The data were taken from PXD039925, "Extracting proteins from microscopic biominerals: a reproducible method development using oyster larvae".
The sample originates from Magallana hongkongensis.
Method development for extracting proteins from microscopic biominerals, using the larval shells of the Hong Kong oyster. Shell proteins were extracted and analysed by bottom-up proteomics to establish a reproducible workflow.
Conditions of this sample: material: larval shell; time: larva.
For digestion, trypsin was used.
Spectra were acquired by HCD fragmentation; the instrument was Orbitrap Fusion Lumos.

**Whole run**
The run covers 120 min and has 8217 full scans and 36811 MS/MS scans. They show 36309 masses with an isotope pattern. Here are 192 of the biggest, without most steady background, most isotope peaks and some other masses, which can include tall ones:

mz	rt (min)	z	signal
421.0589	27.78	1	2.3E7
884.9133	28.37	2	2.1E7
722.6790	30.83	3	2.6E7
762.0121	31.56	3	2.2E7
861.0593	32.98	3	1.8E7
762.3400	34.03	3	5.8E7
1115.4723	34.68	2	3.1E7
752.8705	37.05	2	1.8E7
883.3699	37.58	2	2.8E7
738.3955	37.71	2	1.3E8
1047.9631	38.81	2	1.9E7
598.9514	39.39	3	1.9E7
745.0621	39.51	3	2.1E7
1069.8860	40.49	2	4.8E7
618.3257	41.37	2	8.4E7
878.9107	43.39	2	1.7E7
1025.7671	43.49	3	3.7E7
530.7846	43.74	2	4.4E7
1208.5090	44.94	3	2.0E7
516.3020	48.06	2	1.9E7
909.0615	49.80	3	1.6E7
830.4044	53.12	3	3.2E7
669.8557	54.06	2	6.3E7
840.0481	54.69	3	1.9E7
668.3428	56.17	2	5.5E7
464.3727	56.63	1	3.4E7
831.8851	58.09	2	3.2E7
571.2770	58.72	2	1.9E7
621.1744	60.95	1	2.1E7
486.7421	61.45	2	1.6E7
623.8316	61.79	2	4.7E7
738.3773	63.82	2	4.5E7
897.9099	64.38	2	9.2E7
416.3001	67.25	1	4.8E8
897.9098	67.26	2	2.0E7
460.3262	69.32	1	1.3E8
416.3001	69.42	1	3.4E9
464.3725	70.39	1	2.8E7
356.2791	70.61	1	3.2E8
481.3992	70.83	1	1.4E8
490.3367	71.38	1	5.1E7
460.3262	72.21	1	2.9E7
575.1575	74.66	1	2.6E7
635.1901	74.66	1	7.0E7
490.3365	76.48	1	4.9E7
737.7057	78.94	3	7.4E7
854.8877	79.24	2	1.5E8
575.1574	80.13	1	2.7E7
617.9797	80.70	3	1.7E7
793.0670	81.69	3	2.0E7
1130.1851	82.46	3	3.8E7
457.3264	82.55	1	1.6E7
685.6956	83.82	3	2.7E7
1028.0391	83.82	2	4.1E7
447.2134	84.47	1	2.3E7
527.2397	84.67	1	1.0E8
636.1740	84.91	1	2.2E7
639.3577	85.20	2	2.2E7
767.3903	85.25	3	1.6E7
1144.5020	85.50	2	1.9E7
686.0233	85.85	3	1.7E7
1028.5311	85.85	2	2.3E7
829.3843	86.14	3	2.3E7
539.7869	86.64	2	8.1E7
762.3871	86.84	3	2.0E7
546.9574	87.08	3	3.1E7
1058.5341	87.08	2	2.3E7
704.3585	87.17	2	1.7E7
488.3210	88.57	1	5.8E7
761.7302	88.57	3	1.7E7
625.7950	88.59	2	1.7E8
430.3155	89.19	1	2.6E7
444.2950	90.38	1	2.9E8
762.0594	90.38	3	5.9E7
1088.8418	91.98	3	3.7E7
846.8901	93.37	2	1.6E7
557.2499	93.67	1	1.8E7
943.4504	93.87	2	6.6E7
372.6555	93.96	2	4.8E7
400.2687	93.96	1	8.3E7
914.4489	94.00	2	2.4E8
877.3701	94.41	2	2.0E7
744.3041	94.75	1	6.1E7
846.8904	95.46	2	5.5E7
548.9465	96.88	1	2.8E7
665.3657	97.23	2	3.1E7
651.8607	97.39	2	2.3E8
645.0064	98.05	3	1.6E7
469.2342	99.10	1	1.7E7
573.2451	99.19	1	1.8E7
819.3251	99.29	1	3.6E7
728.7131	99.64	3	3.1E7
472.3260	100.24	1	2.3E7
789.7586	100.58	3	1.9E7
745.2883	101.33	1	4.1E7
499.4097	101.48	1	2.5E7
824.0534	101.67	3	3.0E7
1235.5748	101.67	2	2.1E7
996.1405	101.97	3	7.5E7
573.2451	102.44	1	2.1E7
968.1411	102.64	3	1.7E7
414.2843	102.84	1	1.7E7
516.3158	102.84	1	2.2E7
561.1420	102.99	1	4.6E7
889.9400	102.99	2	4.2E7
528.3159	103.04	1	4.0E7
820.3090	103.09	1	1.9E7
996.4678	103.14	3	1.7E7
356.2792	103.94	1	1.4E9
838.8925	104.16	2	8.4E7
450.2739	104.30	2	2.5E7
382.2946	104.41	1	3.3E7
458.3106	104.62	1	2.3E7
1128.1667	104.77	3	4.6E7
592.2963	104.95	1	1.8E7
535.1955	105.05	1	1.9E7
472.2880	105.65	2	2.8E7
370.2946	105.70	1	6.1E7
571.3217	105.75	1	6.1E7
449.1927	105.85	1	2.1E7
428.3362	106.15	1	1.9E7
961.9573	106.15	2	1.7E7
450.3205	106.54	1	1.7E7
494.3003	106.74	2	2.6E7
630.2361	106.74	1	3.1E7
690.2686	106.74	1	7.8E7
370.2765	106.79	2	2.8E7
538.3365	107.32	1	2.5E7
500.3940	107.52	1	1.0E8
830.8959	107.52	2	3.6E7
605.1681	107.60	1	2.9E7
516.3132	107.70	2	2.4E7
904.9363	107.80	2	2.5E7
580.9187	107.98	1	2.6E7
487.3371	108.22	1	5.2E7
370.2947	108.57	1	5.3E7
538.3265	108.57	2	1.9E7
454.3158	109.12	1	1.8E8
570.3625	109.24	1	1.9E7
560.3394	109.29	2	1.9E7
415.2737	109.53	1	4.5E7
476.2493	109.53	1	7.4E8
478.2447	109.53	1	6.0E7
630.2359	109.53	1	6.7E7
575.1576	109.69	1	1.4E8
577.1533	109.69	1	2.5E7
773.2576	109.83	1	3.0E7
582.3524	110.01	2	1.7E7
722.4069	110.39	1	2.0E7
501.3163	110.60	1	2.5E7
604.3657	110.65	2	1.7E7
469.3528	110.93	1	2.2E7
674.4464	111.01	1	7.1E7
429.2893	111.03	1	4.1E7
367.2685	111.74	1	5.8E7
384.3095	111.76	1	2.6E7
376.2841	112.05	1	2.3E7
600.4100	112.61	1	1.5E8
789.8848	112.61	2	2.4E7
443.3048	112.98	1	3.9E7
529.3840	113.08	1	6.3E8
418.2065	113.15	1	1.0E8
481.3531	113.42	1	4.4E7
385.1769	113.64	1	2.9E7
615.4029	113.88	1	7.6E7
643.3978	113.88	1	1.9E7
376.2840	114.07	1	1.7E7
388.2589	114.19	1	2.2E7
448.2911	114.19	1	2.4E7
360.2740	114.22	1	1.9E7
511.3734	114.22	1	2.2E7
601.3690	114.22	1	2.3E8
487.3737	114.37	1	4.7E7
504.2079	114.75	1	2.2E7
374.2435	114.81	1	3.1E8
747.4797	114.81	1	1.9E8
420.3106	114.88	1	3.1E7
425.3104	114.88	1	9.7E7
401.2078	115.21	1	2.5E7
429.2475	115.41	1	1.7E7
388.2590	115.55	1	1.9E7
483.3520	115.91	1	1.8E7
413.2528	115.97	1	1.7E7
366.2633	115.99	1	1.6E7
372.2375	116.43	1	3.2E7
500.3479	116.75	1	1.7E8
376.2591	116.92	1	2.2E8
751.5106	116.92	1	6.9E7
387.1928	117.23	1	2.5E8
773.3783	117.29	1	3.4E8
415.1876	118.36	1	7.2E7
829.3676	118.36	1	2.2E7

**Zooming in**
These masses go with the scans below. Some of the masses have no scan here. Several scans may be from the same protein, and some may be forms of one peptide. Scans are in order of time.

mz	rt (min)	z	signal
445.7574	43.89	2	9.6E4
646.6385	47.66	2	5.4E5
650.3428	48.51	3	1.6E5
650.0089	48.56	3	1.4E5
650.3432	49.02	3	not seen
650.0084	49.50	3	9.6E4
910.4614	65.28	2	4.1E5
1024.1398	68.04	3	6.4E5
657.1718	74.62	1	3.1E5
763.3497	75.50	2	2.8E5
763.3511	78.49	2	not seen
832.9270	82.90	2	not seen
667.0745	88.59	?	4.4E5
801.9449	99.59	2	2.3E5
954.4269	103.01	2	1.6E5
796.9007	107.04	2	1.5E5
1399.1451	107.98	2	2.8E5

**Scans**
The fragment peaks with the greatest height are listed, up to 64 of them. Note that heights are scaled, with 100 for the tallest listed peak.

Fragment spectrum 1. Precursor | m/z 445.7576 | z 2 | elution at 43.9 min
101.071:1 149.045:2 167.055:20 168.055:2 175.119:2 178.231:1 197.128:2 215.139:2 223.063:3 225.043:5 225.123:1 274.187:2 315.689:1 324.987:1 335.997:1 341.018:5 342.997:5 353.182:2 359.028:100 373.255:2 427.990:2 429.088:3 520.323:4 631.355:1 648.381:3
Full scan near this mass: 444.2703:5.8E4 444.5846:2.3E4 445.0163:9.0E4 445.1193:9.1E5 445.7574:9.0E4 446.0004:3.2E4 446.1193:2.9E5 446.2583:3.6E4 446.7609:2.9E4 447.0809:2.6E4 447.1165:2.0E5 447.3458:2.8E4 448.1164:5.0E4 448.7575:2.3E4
Peptide call: ELQFVVR
How sure: 90%
Source protein: VWFA domain-containing protein (A0A8W8KJ60, Magallana gigas)
Marked peaks:
- 520.323: y4
- 648.381: y5
- 215.139: a2
- 373.255: y3
- 274.187: y2
- 353.182: b3-H2O
- 175.119: y1
- 631.355: y5-NH3
- 225.123: b2-H2O
- 101.071: imm Q

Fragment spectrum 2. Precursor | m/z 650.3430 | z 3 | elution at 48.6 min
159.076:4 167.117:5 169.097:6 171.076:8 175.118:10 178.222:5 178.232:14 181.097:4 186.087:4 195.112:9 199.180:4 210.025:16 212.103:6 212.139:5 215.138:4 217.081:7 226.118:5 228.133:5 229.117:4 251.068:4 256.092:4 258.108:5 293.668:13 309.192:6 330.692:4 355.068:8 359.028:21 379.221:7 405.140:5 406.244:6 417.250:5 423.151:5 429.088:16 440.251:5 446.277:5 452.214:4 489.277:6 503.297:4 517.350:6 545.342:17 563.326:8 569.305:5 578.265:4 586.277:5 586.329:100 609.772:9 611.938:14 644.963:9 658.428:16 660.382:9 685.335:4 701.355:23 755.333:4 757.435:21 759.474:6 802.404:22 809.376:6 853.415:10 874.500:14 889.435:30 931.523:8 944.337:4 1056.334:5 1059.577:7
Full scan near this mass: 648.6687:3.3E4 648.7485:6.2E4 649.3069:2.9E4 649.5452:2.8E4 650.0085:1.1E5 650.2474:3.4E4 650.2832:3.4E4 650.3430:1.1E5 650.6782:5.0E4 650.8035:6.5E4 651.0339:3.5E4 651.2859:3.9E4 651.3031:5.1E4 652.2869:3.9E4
Peptide call: KIGFVITDGQSTDPNSLR picked at isotope +1
How sure: 99%
Source protein: VWFA domain-containing protein (A0A8W8KJ60, Magallana gigas)
Marked peaks:
- 586.329: y5
- 889.435: y8
- 701.355: y6
- 802.404: y7
- 545.342: b5
- 658.428: b6
- 874.500: b8
- 293.668: y5 2+
- 175.118: y1
- 931.523: b9
- 1059.577: b10
- 217.081: int. TD
- 517.350: a5
- 759.474: b7
- 212.103: int. PN
- 489.277: y4
- 417.250: int. IGFV
- 446.277: b4
- 569.305: y5-NH3
- 186.087: int. GQ
- 215.138: int. IT

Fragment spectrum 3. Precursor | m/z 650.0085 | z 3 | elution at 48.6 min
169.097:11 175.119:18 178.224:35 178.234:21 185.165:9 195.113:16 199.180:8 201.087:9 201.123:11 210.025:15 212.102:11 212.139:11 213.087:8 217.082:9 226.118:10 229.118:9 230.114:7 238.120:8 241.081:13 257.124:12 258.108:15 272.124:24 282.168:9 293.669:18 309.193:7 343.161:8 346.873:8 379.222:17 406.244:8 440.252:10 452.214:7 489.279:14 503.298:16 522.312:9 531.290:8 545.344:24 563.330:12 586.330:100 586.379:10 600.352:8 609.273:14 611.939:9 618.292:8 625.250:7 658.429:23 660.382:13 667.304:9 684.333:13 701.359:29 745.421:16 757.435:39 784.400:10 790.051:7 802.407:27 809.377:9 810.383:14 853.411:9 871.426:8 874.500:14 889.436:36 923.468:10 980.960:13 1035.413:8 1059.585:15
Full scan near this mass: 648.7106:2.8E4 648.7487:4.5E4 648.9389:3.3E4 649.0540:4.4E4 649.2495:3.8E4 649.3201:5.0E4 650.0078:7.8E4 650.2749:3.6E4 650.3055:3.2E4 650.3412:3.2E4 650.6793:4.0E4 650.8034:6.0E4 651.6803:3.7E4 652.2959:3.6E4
Peptide call: KIGFVITDGQSTDPNSLR
How sure: 99%
Source protein: VWFA domain-containing protein (A0A8W8KJ60, Magallana gigas)
Marked peaks:
- 586.330: y5
- 889.436: y8
- 701.359: y6
- 802.407: y7
- 545.344: b5
- 658.429: b6
- 175.119: y1
- 293.669: y5 2+
- 1059.585: b10
- 489.279: y4
- 874.500: b8
- 684.333: y6-NH3
- 784.400: y7-H2O
- 871.426: y8-H2O

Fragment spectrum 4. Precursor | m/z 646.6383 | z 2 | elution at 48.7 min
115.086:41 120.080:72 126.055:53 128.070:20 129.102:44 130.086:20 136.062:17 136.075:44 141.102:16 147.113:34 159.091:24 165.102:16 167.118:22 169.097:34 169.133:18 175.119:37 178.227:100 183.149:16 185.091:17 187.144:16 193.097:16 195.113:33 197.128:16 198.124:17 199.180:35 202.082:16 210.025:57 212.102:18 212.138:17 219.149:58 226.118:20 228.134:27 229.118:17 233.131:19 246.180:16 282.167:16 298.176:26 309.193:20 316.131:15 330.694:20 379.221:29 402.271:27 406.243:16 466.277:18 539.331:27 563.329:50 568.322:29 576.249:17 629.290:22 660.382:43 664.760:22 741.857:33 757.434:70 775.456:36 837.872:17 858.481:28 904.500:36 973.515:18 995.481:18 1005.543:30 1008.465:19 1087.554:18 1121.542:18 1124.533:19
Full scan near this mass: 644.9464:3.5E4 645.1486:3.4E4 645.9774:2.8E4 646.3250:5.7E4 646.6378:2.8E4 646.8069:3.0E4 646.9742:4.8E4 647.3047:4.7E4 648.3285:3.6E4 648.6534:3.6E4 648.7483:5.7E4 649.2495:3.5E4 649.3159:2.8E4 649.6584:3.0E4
Peptide call: no reliable match

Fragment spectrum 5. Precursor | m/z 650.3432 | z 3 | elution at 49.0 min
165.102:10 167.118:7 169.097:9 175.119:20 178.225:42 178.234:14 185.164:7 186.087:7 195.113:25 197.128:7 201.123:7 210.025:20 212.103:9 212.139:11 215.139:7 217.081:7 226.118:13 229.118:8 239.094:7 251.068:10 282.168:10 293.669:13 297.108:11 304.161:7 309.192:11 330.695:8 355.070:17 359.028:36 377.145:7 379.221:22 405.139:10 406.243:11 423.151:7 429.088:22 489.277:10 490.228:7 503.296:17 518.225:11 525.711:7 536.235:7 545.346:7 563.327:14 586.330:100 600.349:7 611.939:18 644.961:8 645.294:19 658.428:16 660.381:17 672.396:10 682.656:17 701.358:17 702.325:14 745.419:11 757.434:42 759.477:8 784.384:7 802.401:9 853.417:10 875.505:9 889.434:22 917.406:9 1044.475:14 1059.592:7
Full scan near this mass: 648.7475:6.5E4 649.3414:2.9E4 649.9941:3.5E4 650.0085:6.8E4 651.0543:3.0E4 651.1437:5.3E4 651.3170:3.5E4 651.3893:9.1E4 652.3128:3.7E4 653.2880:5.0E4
Peptide call: KIGFVITDGQSTDPNSLR picked at isotope +1
How sure: 99%
Source protein: VWFA domain-containing protein (A0A8W8KJ60, Magallana gigas)
Marked peaks:
- 586.330: y5
- 889.434: y8
- 175.119: y1
- 701.358: y6
- 658.428: b6
- 293.669: y5 2+
- 489.277: y4
- 802.401: y7
- 759.477: b7
- 545.346: b5
- 1059.592: b10

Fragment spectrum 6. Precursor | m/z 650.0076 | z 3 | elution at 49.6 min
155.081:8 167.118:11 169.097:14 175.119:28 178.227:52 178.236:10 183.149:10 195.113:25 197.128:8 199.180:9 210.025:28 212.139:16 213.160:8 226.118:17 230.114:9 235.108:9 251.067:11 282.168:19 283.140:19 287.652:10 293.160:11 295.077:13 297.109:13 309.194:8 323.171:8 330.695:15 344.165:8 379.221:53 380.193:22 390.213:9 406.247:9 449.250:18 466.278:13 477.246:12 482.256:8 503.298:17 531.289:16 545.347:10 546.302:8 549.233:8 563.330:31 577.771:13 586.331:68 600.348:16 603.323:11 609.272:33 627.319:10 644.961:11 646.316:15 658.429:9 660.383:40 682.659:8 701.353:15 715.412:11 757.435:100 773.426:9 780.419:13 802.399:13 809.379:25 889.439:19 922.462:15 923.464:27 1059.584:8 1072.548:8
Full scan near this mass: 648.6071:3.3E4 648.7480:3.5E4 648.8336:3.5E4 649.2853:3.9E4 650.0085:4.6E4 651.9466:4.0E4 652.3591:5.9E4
Same precursor as scan 3. The peaks in common include that scan's b5, b6, b10, y1, y5, y6, y7 and y8.
Peptide call: KIGFVITDGQSTDPNSLR
How sure: 90%
Source protein: VWFA domain-containing protein (A0A8W8KJ60, Magallana gigas)
Marked peaks:
- 586.331: y5
- 175.119: y1
- 889.439: y8
- 701.353: y6
- 802.399: y7
- 545.347: b5
- 658.429: b6
- 1059.584: b10

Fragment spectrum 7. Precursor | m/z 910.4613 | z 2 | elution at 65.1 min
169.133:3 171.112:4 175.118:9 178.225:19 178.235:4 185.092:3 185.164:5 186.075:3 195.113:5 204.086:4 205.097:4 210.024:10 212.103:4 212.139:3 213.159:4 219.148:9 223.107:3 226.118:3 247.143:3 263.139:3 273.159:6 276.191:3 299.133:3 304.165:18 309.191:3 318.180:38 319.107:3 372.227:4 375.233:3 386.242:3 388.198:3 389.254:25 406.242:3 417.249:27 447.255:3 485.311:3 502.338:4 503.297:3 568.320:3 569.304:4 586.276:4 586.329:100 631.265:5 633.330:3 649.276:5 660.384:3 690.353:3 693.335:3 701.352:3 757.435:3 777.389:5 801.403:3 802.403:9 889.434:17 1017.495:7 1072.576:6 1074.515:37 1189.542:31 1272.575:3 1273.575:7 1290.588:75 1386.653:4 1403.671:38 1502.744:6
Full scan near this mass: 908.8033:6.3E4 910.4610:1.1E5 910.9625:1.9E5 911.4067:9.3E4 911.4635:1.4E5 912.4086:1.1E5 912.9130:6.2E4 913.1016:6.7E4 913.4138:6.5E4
Compared with scan 6, this peptide measures about 128.09 Da lighter. Shared peaks include that scan's y1, y5, y6, y7 and y8. Moved by the same mass: scan 6's b5 to 417.249 (b4 here).
Peptide call: IGFVITDGQSTDPNSLR
How sure: 99%
Source protein: VWFA domain-containing protein (A0A8W8KJ60, Magallana gigas)
Marked peaks:
- 586.329: y5
- 1290.588: y12
- 1403.671: y13
- 318.180: b3
- 1074.515: y10
- 1189.542: y11
- 417.249: b4
- 389.254: a4
- 304.165: int. GFV
- 889.434: y8
- 175.118: y1
- 802.403: y7
- 219.148: int. FV-CO
- 1017.495: y9
- 1502.744: y14
- 185.164: int. VI-CO
- 205.097: int. GF
- 171.112: b2
- 569.304: y5-NH3
- 213.159: int. VI
- 1386.653: y13-NH3
- 212.103: int. PN
- 568.320: y5-H2O
- 701.352: y6
- 375.233: y3
- 247.143: int. FV
- 299.133: int. PNS
- 1272.575: y12-H2O
- 693.335: y13-H2O 2+

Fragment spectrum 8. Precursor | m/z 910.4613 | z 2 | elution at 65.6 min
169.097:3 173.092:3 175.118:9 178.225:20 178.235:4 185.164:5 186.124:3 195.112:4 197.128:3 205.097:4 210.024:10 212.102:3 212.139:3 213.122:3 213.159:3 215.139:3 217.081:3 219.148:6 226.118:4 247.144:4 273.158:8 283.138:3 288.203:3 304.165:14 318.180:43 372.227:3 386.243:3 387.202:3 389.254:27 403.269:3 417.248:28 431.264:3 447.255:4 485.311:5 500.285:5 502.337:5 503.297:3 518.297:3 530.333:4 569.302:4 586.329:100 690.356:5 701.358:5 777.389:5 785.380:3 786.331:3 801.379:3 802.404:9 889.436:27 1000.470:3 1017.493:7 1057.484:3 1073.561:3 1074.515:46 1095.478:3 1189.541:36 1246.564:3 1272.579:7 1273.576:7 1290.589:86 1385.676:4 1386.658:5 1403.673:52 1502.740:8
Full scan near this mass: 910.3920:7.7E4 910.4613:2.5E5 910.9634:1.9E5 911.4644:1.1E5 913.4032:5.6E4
The same precursor as scan 7 and at about the same time. Recurring here: scan 7's y7, y8, y9, y10, y11, y12, y13 and y14.
Peptide call: IGFVITDGQSTDPNSLR
How sure: 99%
Source protein: VWFA domain-containing protein (A0A8W8KJ60, Magallana gigas)
Marked peaks:
- 586.329: y5
- 1290.589: y12
- 1403.673: y13
- 1074.515: y10
- 318.180: b3
- 1189.541: y11
- 417.248: b4
- 389.254: a4
- 889.436: y8
- 304.165: int. GFV
- 175.118: y1
- 802.404: y7
- 1502.740: y14
- 1017.493: y9
- 1273.576: y12-H2O M+1
- 1272.579: y12-H2O
- 219.148: int. FV-CO
- 185.164: int. VI-CO
- 701.358: y6
- 502.337: a5
- 1386.658: y13-NH3
- 205.097: int. GF
- 247.144: int. FV
- 530.333: b5
- 569.302: y5-NH3
- 212.102: int. PN
- 1057.484: y10-NH3
- 288.203: y2
- 1000.470: y9-NH3
- 785.380: y7-NH3
- 215.139: int. IT
- 197.128: int. IT-H2O
- 217.081: int. TD
- 213.159: int. VI

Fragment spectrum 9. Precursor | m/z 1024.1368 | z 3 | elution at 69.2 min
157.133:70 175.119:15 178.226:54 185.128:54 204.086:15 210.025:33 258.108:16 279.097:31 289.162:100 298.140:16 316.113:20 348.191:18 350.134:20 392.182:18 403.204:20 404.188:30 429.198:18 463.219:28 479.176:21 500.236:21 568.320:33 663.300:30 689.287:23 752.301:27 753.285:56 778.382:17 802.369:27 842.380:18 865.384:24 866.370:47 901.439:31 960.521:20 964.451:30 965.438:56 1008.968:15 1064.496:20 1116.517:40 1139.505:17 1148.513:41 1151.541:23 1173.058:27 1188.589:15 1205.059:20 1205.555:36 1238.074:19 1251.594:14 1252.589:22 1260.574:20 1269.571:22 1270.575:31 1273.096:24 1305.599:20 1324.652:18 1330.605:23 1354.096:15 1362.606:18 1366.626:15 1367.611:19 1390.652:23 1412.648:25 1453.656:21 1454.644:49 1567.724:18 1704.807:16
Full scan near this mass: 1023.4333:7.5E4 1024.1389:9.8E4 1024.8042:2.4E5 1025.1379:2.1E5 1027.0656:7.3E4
Peptide call: VLYDAELSQMQ(deam)THVSDTSVVLSM(ox)DN(deam)NR
How sure: 35%
Close rivals: VLYDAELSQ(deam)MQTHVSDTSVVLSM(ox)DN(deam)NR (35%); VLYDAELSQMQTHVSDTSVVLSM(ox)DN(deam)NR picked at isotope +1 (10%)
Marked peaks (best match):
- 289.162: y2
- 965.438: y8
- 753.285: y6
- 1454.644: y13
- 866.370: y7
- 901.439: y8-CH4SO
- 404.188: y3
- 463.219: int. LYDA
- 802.369: y7-CH4SO
- 689.287: y6-CH4SO
- 1151.541: y10
- 1390.652: y13-CH4SO
- 1252.589: y11
- 479.176: int. YDAE
- 1064.496: y9
- 350.134: int. YDA
- 316.113: int. DAE
- 1367.611: y12
- 429.198: int. DAEL
- 392.182: int. LYD
- 175.119: y1
- 1188.589: y11-CH4SO

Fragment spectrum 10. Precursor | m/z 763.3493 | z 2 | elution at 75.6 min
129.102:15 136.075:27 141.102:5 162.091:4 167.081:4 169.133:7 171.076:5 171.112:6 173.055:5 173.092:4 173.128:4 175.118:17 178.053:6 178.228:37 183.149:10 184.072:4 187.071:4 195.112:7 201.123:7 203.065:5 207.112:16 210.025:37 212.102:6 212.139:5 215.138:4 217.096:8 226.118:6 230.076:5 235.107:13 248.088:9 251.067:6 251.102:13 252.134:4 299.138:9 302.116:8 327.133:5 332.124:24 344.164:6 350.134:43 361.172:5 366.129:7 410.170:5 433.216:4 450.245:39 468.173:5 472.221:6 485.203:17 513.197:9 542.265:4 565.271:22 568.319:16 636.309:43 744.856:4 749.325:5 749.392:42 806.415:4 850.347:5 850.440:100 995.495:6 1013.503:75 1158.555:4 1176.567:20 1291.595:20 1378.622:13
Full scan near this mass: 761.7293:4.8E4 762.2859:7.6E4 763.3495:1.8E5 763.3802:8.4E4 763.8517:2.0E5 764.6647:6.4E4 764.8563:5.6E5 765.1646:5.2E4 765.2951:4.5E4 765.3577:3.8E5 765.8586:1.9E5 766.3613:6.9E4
Peptide call: FSDYYTLADFQR
How sure: 99%
Source protein: VWFA domain-containing protein (A0A8W8KJ60, Magallana gigas)
Marked peaks:
- 850.440: y7
- 1013.503: y8
- 636.309: y5
- 350.134: b3
- 749.392: y6
- 450.245: y3
- 136.075: imm Y
- 332.124: b3-H2O
- 565.271: y4
- 1176.567: y9
- 1291.595: y10
- 175.118: y1
- 485.203: a4
- 207.112: a2
- 235.107: b2
- 1378.622: y11
- 299.138: int. YY-CO
- 513.197: b4
- 217.096: b2-H2O
- 366.129: int. SDY
- 995.495: y8-H2O
- 327.133: int. YY
- 203.065: int. SD
- 433.216: y3-NH3
- 1158.555: y9-H2O
- 215.138: int. TL
- 187.071: int. AD

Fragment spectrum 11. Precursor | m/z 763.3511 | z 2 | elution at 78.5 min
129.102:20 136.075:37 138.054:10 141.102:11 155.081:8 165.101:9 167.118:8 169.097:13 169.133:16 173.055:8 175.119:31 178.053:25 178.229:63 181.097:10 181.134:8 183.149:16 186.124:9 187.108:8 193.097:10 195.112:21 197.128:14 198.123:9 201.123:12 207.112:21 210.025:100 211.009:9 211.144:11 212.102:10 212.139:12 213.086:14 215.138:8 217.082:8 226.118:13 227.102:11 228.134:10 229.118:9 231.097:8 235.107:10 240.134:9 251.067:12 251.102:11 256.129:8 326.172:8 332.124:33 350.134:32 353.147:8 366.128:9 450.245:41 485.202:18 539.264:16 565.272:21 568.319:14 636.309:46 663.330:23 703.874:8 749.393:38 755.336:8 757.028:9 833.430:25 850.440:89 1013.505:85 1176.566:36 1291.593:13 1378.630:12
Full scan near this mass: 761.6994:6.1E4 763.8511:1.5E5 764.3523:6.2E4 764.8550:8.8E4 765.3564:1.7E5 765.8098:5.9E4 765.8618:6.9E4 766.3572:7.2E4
The same precursor as scan 10, but 3 min later. Shared peaks include scan 10's y4, y5, y6, y7, y8, y9, y10 and y11.
Peptide call: FSDYYTLADFQR
How sure: 99%
Source protein: VWFA domain-containing protein (A0A8W8KJ60, Magallana gigas)
Marked peaks:
- 850.440: y7
- 1013.505: y8
- 636.309: y5
- 450.245: y3
- 749.393: y6
- 136.075: imm Y
- 1176.566: y9
- 332.124: b3-H2O
- 350.134: b3
- 175.119: y1
- 207.112: a2
- 565.272: y4
- 197.128: int. TL-H2O
- 1291.593: y10
- 1378.630: y11
- 235.107: b2
- 366.128: int. SDY
- 215.138: int. TL

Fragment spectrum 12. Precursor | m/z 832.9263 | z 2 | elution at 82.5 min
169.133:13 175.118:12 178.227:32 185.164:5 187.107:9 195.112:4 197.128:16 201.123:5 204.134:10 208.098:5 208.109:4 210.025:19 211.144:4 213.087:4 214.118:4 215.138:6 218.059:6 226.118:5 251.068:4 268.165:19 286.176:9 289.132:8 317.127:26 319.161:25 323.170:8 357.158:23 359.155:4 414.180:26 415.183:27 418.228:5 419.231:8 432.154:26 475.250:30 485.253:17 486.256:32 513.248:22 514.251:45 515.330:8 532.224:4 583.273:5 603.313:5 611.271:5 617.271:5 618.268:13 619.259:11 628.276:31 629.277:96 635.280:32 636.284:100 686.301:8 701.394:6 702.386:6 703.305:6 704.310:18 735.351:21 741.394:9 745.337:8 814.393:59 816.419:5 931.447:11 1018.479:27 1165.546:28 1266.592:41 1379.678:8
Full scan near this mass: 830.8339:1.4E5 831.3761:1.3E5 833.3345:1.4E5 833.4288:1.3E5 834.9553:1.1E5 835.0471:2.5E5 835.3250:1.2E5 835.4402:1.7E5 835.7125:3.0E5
Peptide call: VSVITFSDDADLNIR
How sure: 99%
Source protein: VWFA domain-containing protein (A0A8W8KJ60, Magallana gigas)
Marked peaks:
- 1266.592: y11
- 1165.546: y10
- 1018.479: y9
- 268.165: b3-H2O
- 175.118: y1
- 931.447: y8
- 286.176: b3
- 187.107: b2
- 1379.678: y12
- 515.330: y4
- 701.394: y6
- 816.419: y7
- 583.273: y10 2+

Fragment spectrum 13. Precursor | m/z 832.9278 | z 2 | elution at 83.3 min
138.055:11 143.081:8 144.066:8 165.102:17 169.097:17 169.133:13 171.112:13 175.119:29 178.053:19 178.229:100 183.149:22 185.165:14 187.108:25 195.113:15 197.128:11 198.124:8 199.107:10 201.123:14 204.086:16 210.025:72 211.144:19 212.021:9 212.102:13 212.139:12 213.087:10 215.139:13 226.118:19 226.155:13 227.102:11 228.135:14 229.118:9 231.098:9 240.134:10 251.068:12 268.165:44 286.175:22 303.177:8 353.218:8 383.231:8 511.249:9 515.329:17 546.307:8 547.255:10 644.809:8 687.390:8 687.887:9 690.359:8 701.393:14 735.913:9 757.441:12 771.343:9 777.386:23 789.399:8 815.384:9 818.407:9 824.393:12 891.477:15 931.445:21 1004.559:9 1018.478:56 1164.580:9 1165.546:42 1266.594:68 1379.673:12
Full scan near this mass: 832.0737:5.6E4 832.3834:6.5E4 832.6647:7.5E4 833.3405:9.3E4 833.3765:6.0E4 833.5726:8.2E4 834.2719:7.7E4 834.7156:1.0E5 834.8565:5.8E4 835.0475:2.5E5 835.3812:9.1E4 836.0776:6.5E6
Same precursor as scan 12. Shared peaks include scan 12's y1, y4, y6, y8, y9, y10, y11 and y12.
Peptide call: VSVITFSDDADLNIR
How sure: 99%
Source protein: VWFA domain-containing protein (A0A8W8KJ60, Magallana gigas)
Marked peaks:
- 1266.594: y11
- 1018.478: y9
- 268.165: b3-H2O
- 1165.546: y10
- 175.119: y1
- 187.108: b2
- 286.175: b3
- 931.445: y8
- 169.097: b2-H2O
- 515.329: y4
- 701.393: y6
- 1379.673: y12

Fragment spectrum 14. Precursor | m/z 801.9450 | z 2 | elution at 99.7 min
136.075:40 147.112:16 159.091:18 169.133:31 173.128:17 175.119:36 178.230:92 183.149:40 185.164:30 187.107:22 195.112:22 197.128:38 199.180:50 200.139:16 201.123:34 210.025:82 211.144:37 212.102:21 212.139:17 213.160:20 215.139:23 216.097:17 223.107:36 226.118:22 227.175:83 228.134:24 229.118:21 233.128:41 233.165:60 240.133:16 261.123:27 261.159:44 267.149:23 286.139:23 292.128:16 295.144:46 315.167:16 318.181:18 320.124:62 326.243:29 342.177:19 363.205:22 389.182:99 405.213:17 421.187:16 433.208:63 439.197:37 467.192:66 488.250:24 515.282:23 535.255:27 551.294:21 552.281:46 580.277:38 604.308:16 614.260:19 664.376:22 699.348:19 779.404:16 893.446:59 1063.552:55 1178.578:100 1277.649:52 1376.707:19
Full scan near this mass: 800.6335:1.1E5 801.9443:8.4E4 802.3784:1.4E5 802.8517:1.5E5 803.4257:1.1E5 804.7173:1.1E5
Peptide call: LLVVDGINDIFTQR
How sure: 99%
Source protein: Putative tyrosinase-like protein tyr-1 (CGI_10026230, K1Q6D2, Magallana gigas)
Marked peaks:
- 1178.578: y10
- 227.175: b2
- 893.446: y7
- 1063.552: y9
- 1277.649: y11
- 199.180: a2
- 175.119: y1
- 326.243: b3
- 286.139: int. DGI
- 664.376: y5
- 551.294: y4
- 1376.707: y12
- 779.404: y6

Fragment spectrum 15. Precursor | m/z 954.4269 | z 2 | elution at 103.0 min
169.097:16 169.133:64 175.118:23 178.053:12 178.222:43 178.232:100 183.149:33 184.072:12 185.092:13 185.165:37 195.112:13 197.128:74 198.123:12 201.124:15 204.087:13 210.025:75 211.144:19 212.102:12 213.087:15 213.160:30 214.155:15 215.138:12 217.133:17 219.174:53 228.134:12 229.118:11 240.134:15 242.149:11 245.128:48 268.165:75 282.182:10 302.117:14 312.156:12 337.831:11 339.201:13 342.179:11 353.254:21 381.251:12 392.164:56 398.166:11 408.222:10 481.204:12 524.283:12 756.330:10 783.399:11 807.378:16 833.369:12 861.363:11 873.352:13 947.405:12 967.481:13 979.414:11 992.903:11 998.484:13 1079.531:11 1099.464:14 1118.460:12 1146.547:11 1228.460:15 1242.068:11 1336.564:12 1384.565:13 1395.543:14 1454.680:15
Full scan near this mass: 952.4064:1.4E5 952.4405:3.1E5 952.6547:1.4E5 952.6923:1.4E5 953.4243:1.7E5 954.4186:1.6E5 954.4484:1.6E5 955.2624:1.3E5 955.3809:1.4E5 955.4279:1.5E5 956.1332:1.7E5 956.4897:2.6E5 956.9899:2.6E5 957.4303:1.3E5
Peptide call: none found

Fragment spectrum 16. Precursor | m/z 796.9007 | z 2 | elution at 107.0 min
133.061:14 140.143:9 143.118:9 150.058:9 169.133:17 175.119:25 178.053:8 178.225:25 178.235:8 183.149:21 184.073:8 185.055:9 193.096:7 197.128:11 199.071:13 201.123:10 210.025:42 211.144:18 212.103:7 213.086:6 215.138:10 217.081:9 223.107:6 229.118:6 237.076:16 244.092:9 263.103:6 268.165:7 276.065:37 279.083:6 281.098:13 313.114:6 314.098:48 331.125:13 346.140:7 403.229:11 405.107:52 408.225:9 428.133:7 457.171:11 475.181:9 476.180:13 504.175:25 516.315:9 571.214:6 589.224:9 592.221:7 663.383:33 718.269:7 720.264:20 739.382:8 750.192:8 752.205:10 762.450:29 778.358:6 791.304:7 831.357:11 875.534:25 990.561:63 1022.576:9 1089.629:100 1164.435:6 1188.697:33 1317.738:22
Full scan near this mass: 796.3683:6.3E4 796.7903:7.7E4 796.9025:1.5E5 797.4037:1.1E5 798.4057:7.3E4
Peptide call: DC(cam)EVVDLVFILDR
How sure: 99%
Source protein: VWFA domain-containing protein (A0A8W8KJ60, Magallana gigas)
Marked peaks:
- 1089.629: y9
- 990.561: y8
- 405.107: b3
- 276.065: b2
- 1188.697: y10
- 663.383: y5
- 762.450: y6
- 504.175: b4
- 175.119: y1
- 875.534: y7
- 1317.738: y11
- 476.180: a4
- 831.357: b7
- 403.229: y3
- 201.123: int. EV-CO
- 516.315: y4
- 739.382: y12 2+
- 718.269: b6
- 229.118: int. EV

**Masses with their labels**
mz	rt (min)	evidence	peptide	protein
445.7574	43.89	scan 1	ELQFVVR	VWFA domain-containing protein (A0A8W8KJ60)
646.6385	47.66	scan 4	unlabelled	-
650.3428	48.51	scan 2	KIGFVITDGQSTDPNSLR picked at isotope +1	VWFA domain-containing protein (A0A8W8KJ60)
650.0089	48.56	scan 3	KIGFVITDGQSTDPNSLR	VWFA domain-containing protein (A0A8W8KJ60)
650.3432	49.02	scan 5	KIGFVITDGQSTDPNSLR picked at isotope +1	VWFA domain-containing protein (A0A8W8KJ60)
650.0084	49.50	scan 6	KIGFVITDGQSTDPNSLR	VWFA domain-containing protein (A0A8W8KJ60)
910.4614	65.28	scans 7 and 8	IGFVITDGQSTDPNSLR	VWFA domain-containing protein (A0A8W8KJ60)
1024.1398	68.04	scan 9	VLYDAELSQMQ(deam)THVSDTSVVLSM(ox)DN(deam)NR (only a guess)	-
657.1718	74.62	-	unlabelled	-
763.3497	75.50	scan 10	FSDYYTLADFQR	VWFA domain-containing protein (A0A8W8KJ60)
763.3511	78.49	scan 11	FSDYYTLADFQR	VWFA domain-containing protein (A0A8W8KJ60)
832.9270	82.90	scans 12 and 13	VSVITFSDDADLNIR	VWFA domain-containing protein (A0A8W8KJ60)
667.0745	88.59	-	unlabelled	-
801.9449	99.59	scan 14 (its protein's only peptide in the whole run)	LLVVDGINDIFTQR	Putative tyrosinase-like protein tyr-1 (K1Q6D2) (rests on one peptide)
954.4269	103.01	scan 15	unlabelled	-
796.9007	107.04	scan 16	DC(cam)EVVDLVFILDR	VWFA domain-containing protein (A0A8W8KJ60)
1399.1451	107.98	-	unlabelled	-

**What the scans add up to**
- Scans 1, 2, 3, 5, 6, 7, 8, 10, 11, 12, 13 and 16: 6 peptides of VWFA domain-containing protein (A0A8W8KJ60, Magallana gigas). These scans cover residues 35-47, 78-104, 1185-1191 and 1270-1287 of its 1345 residues.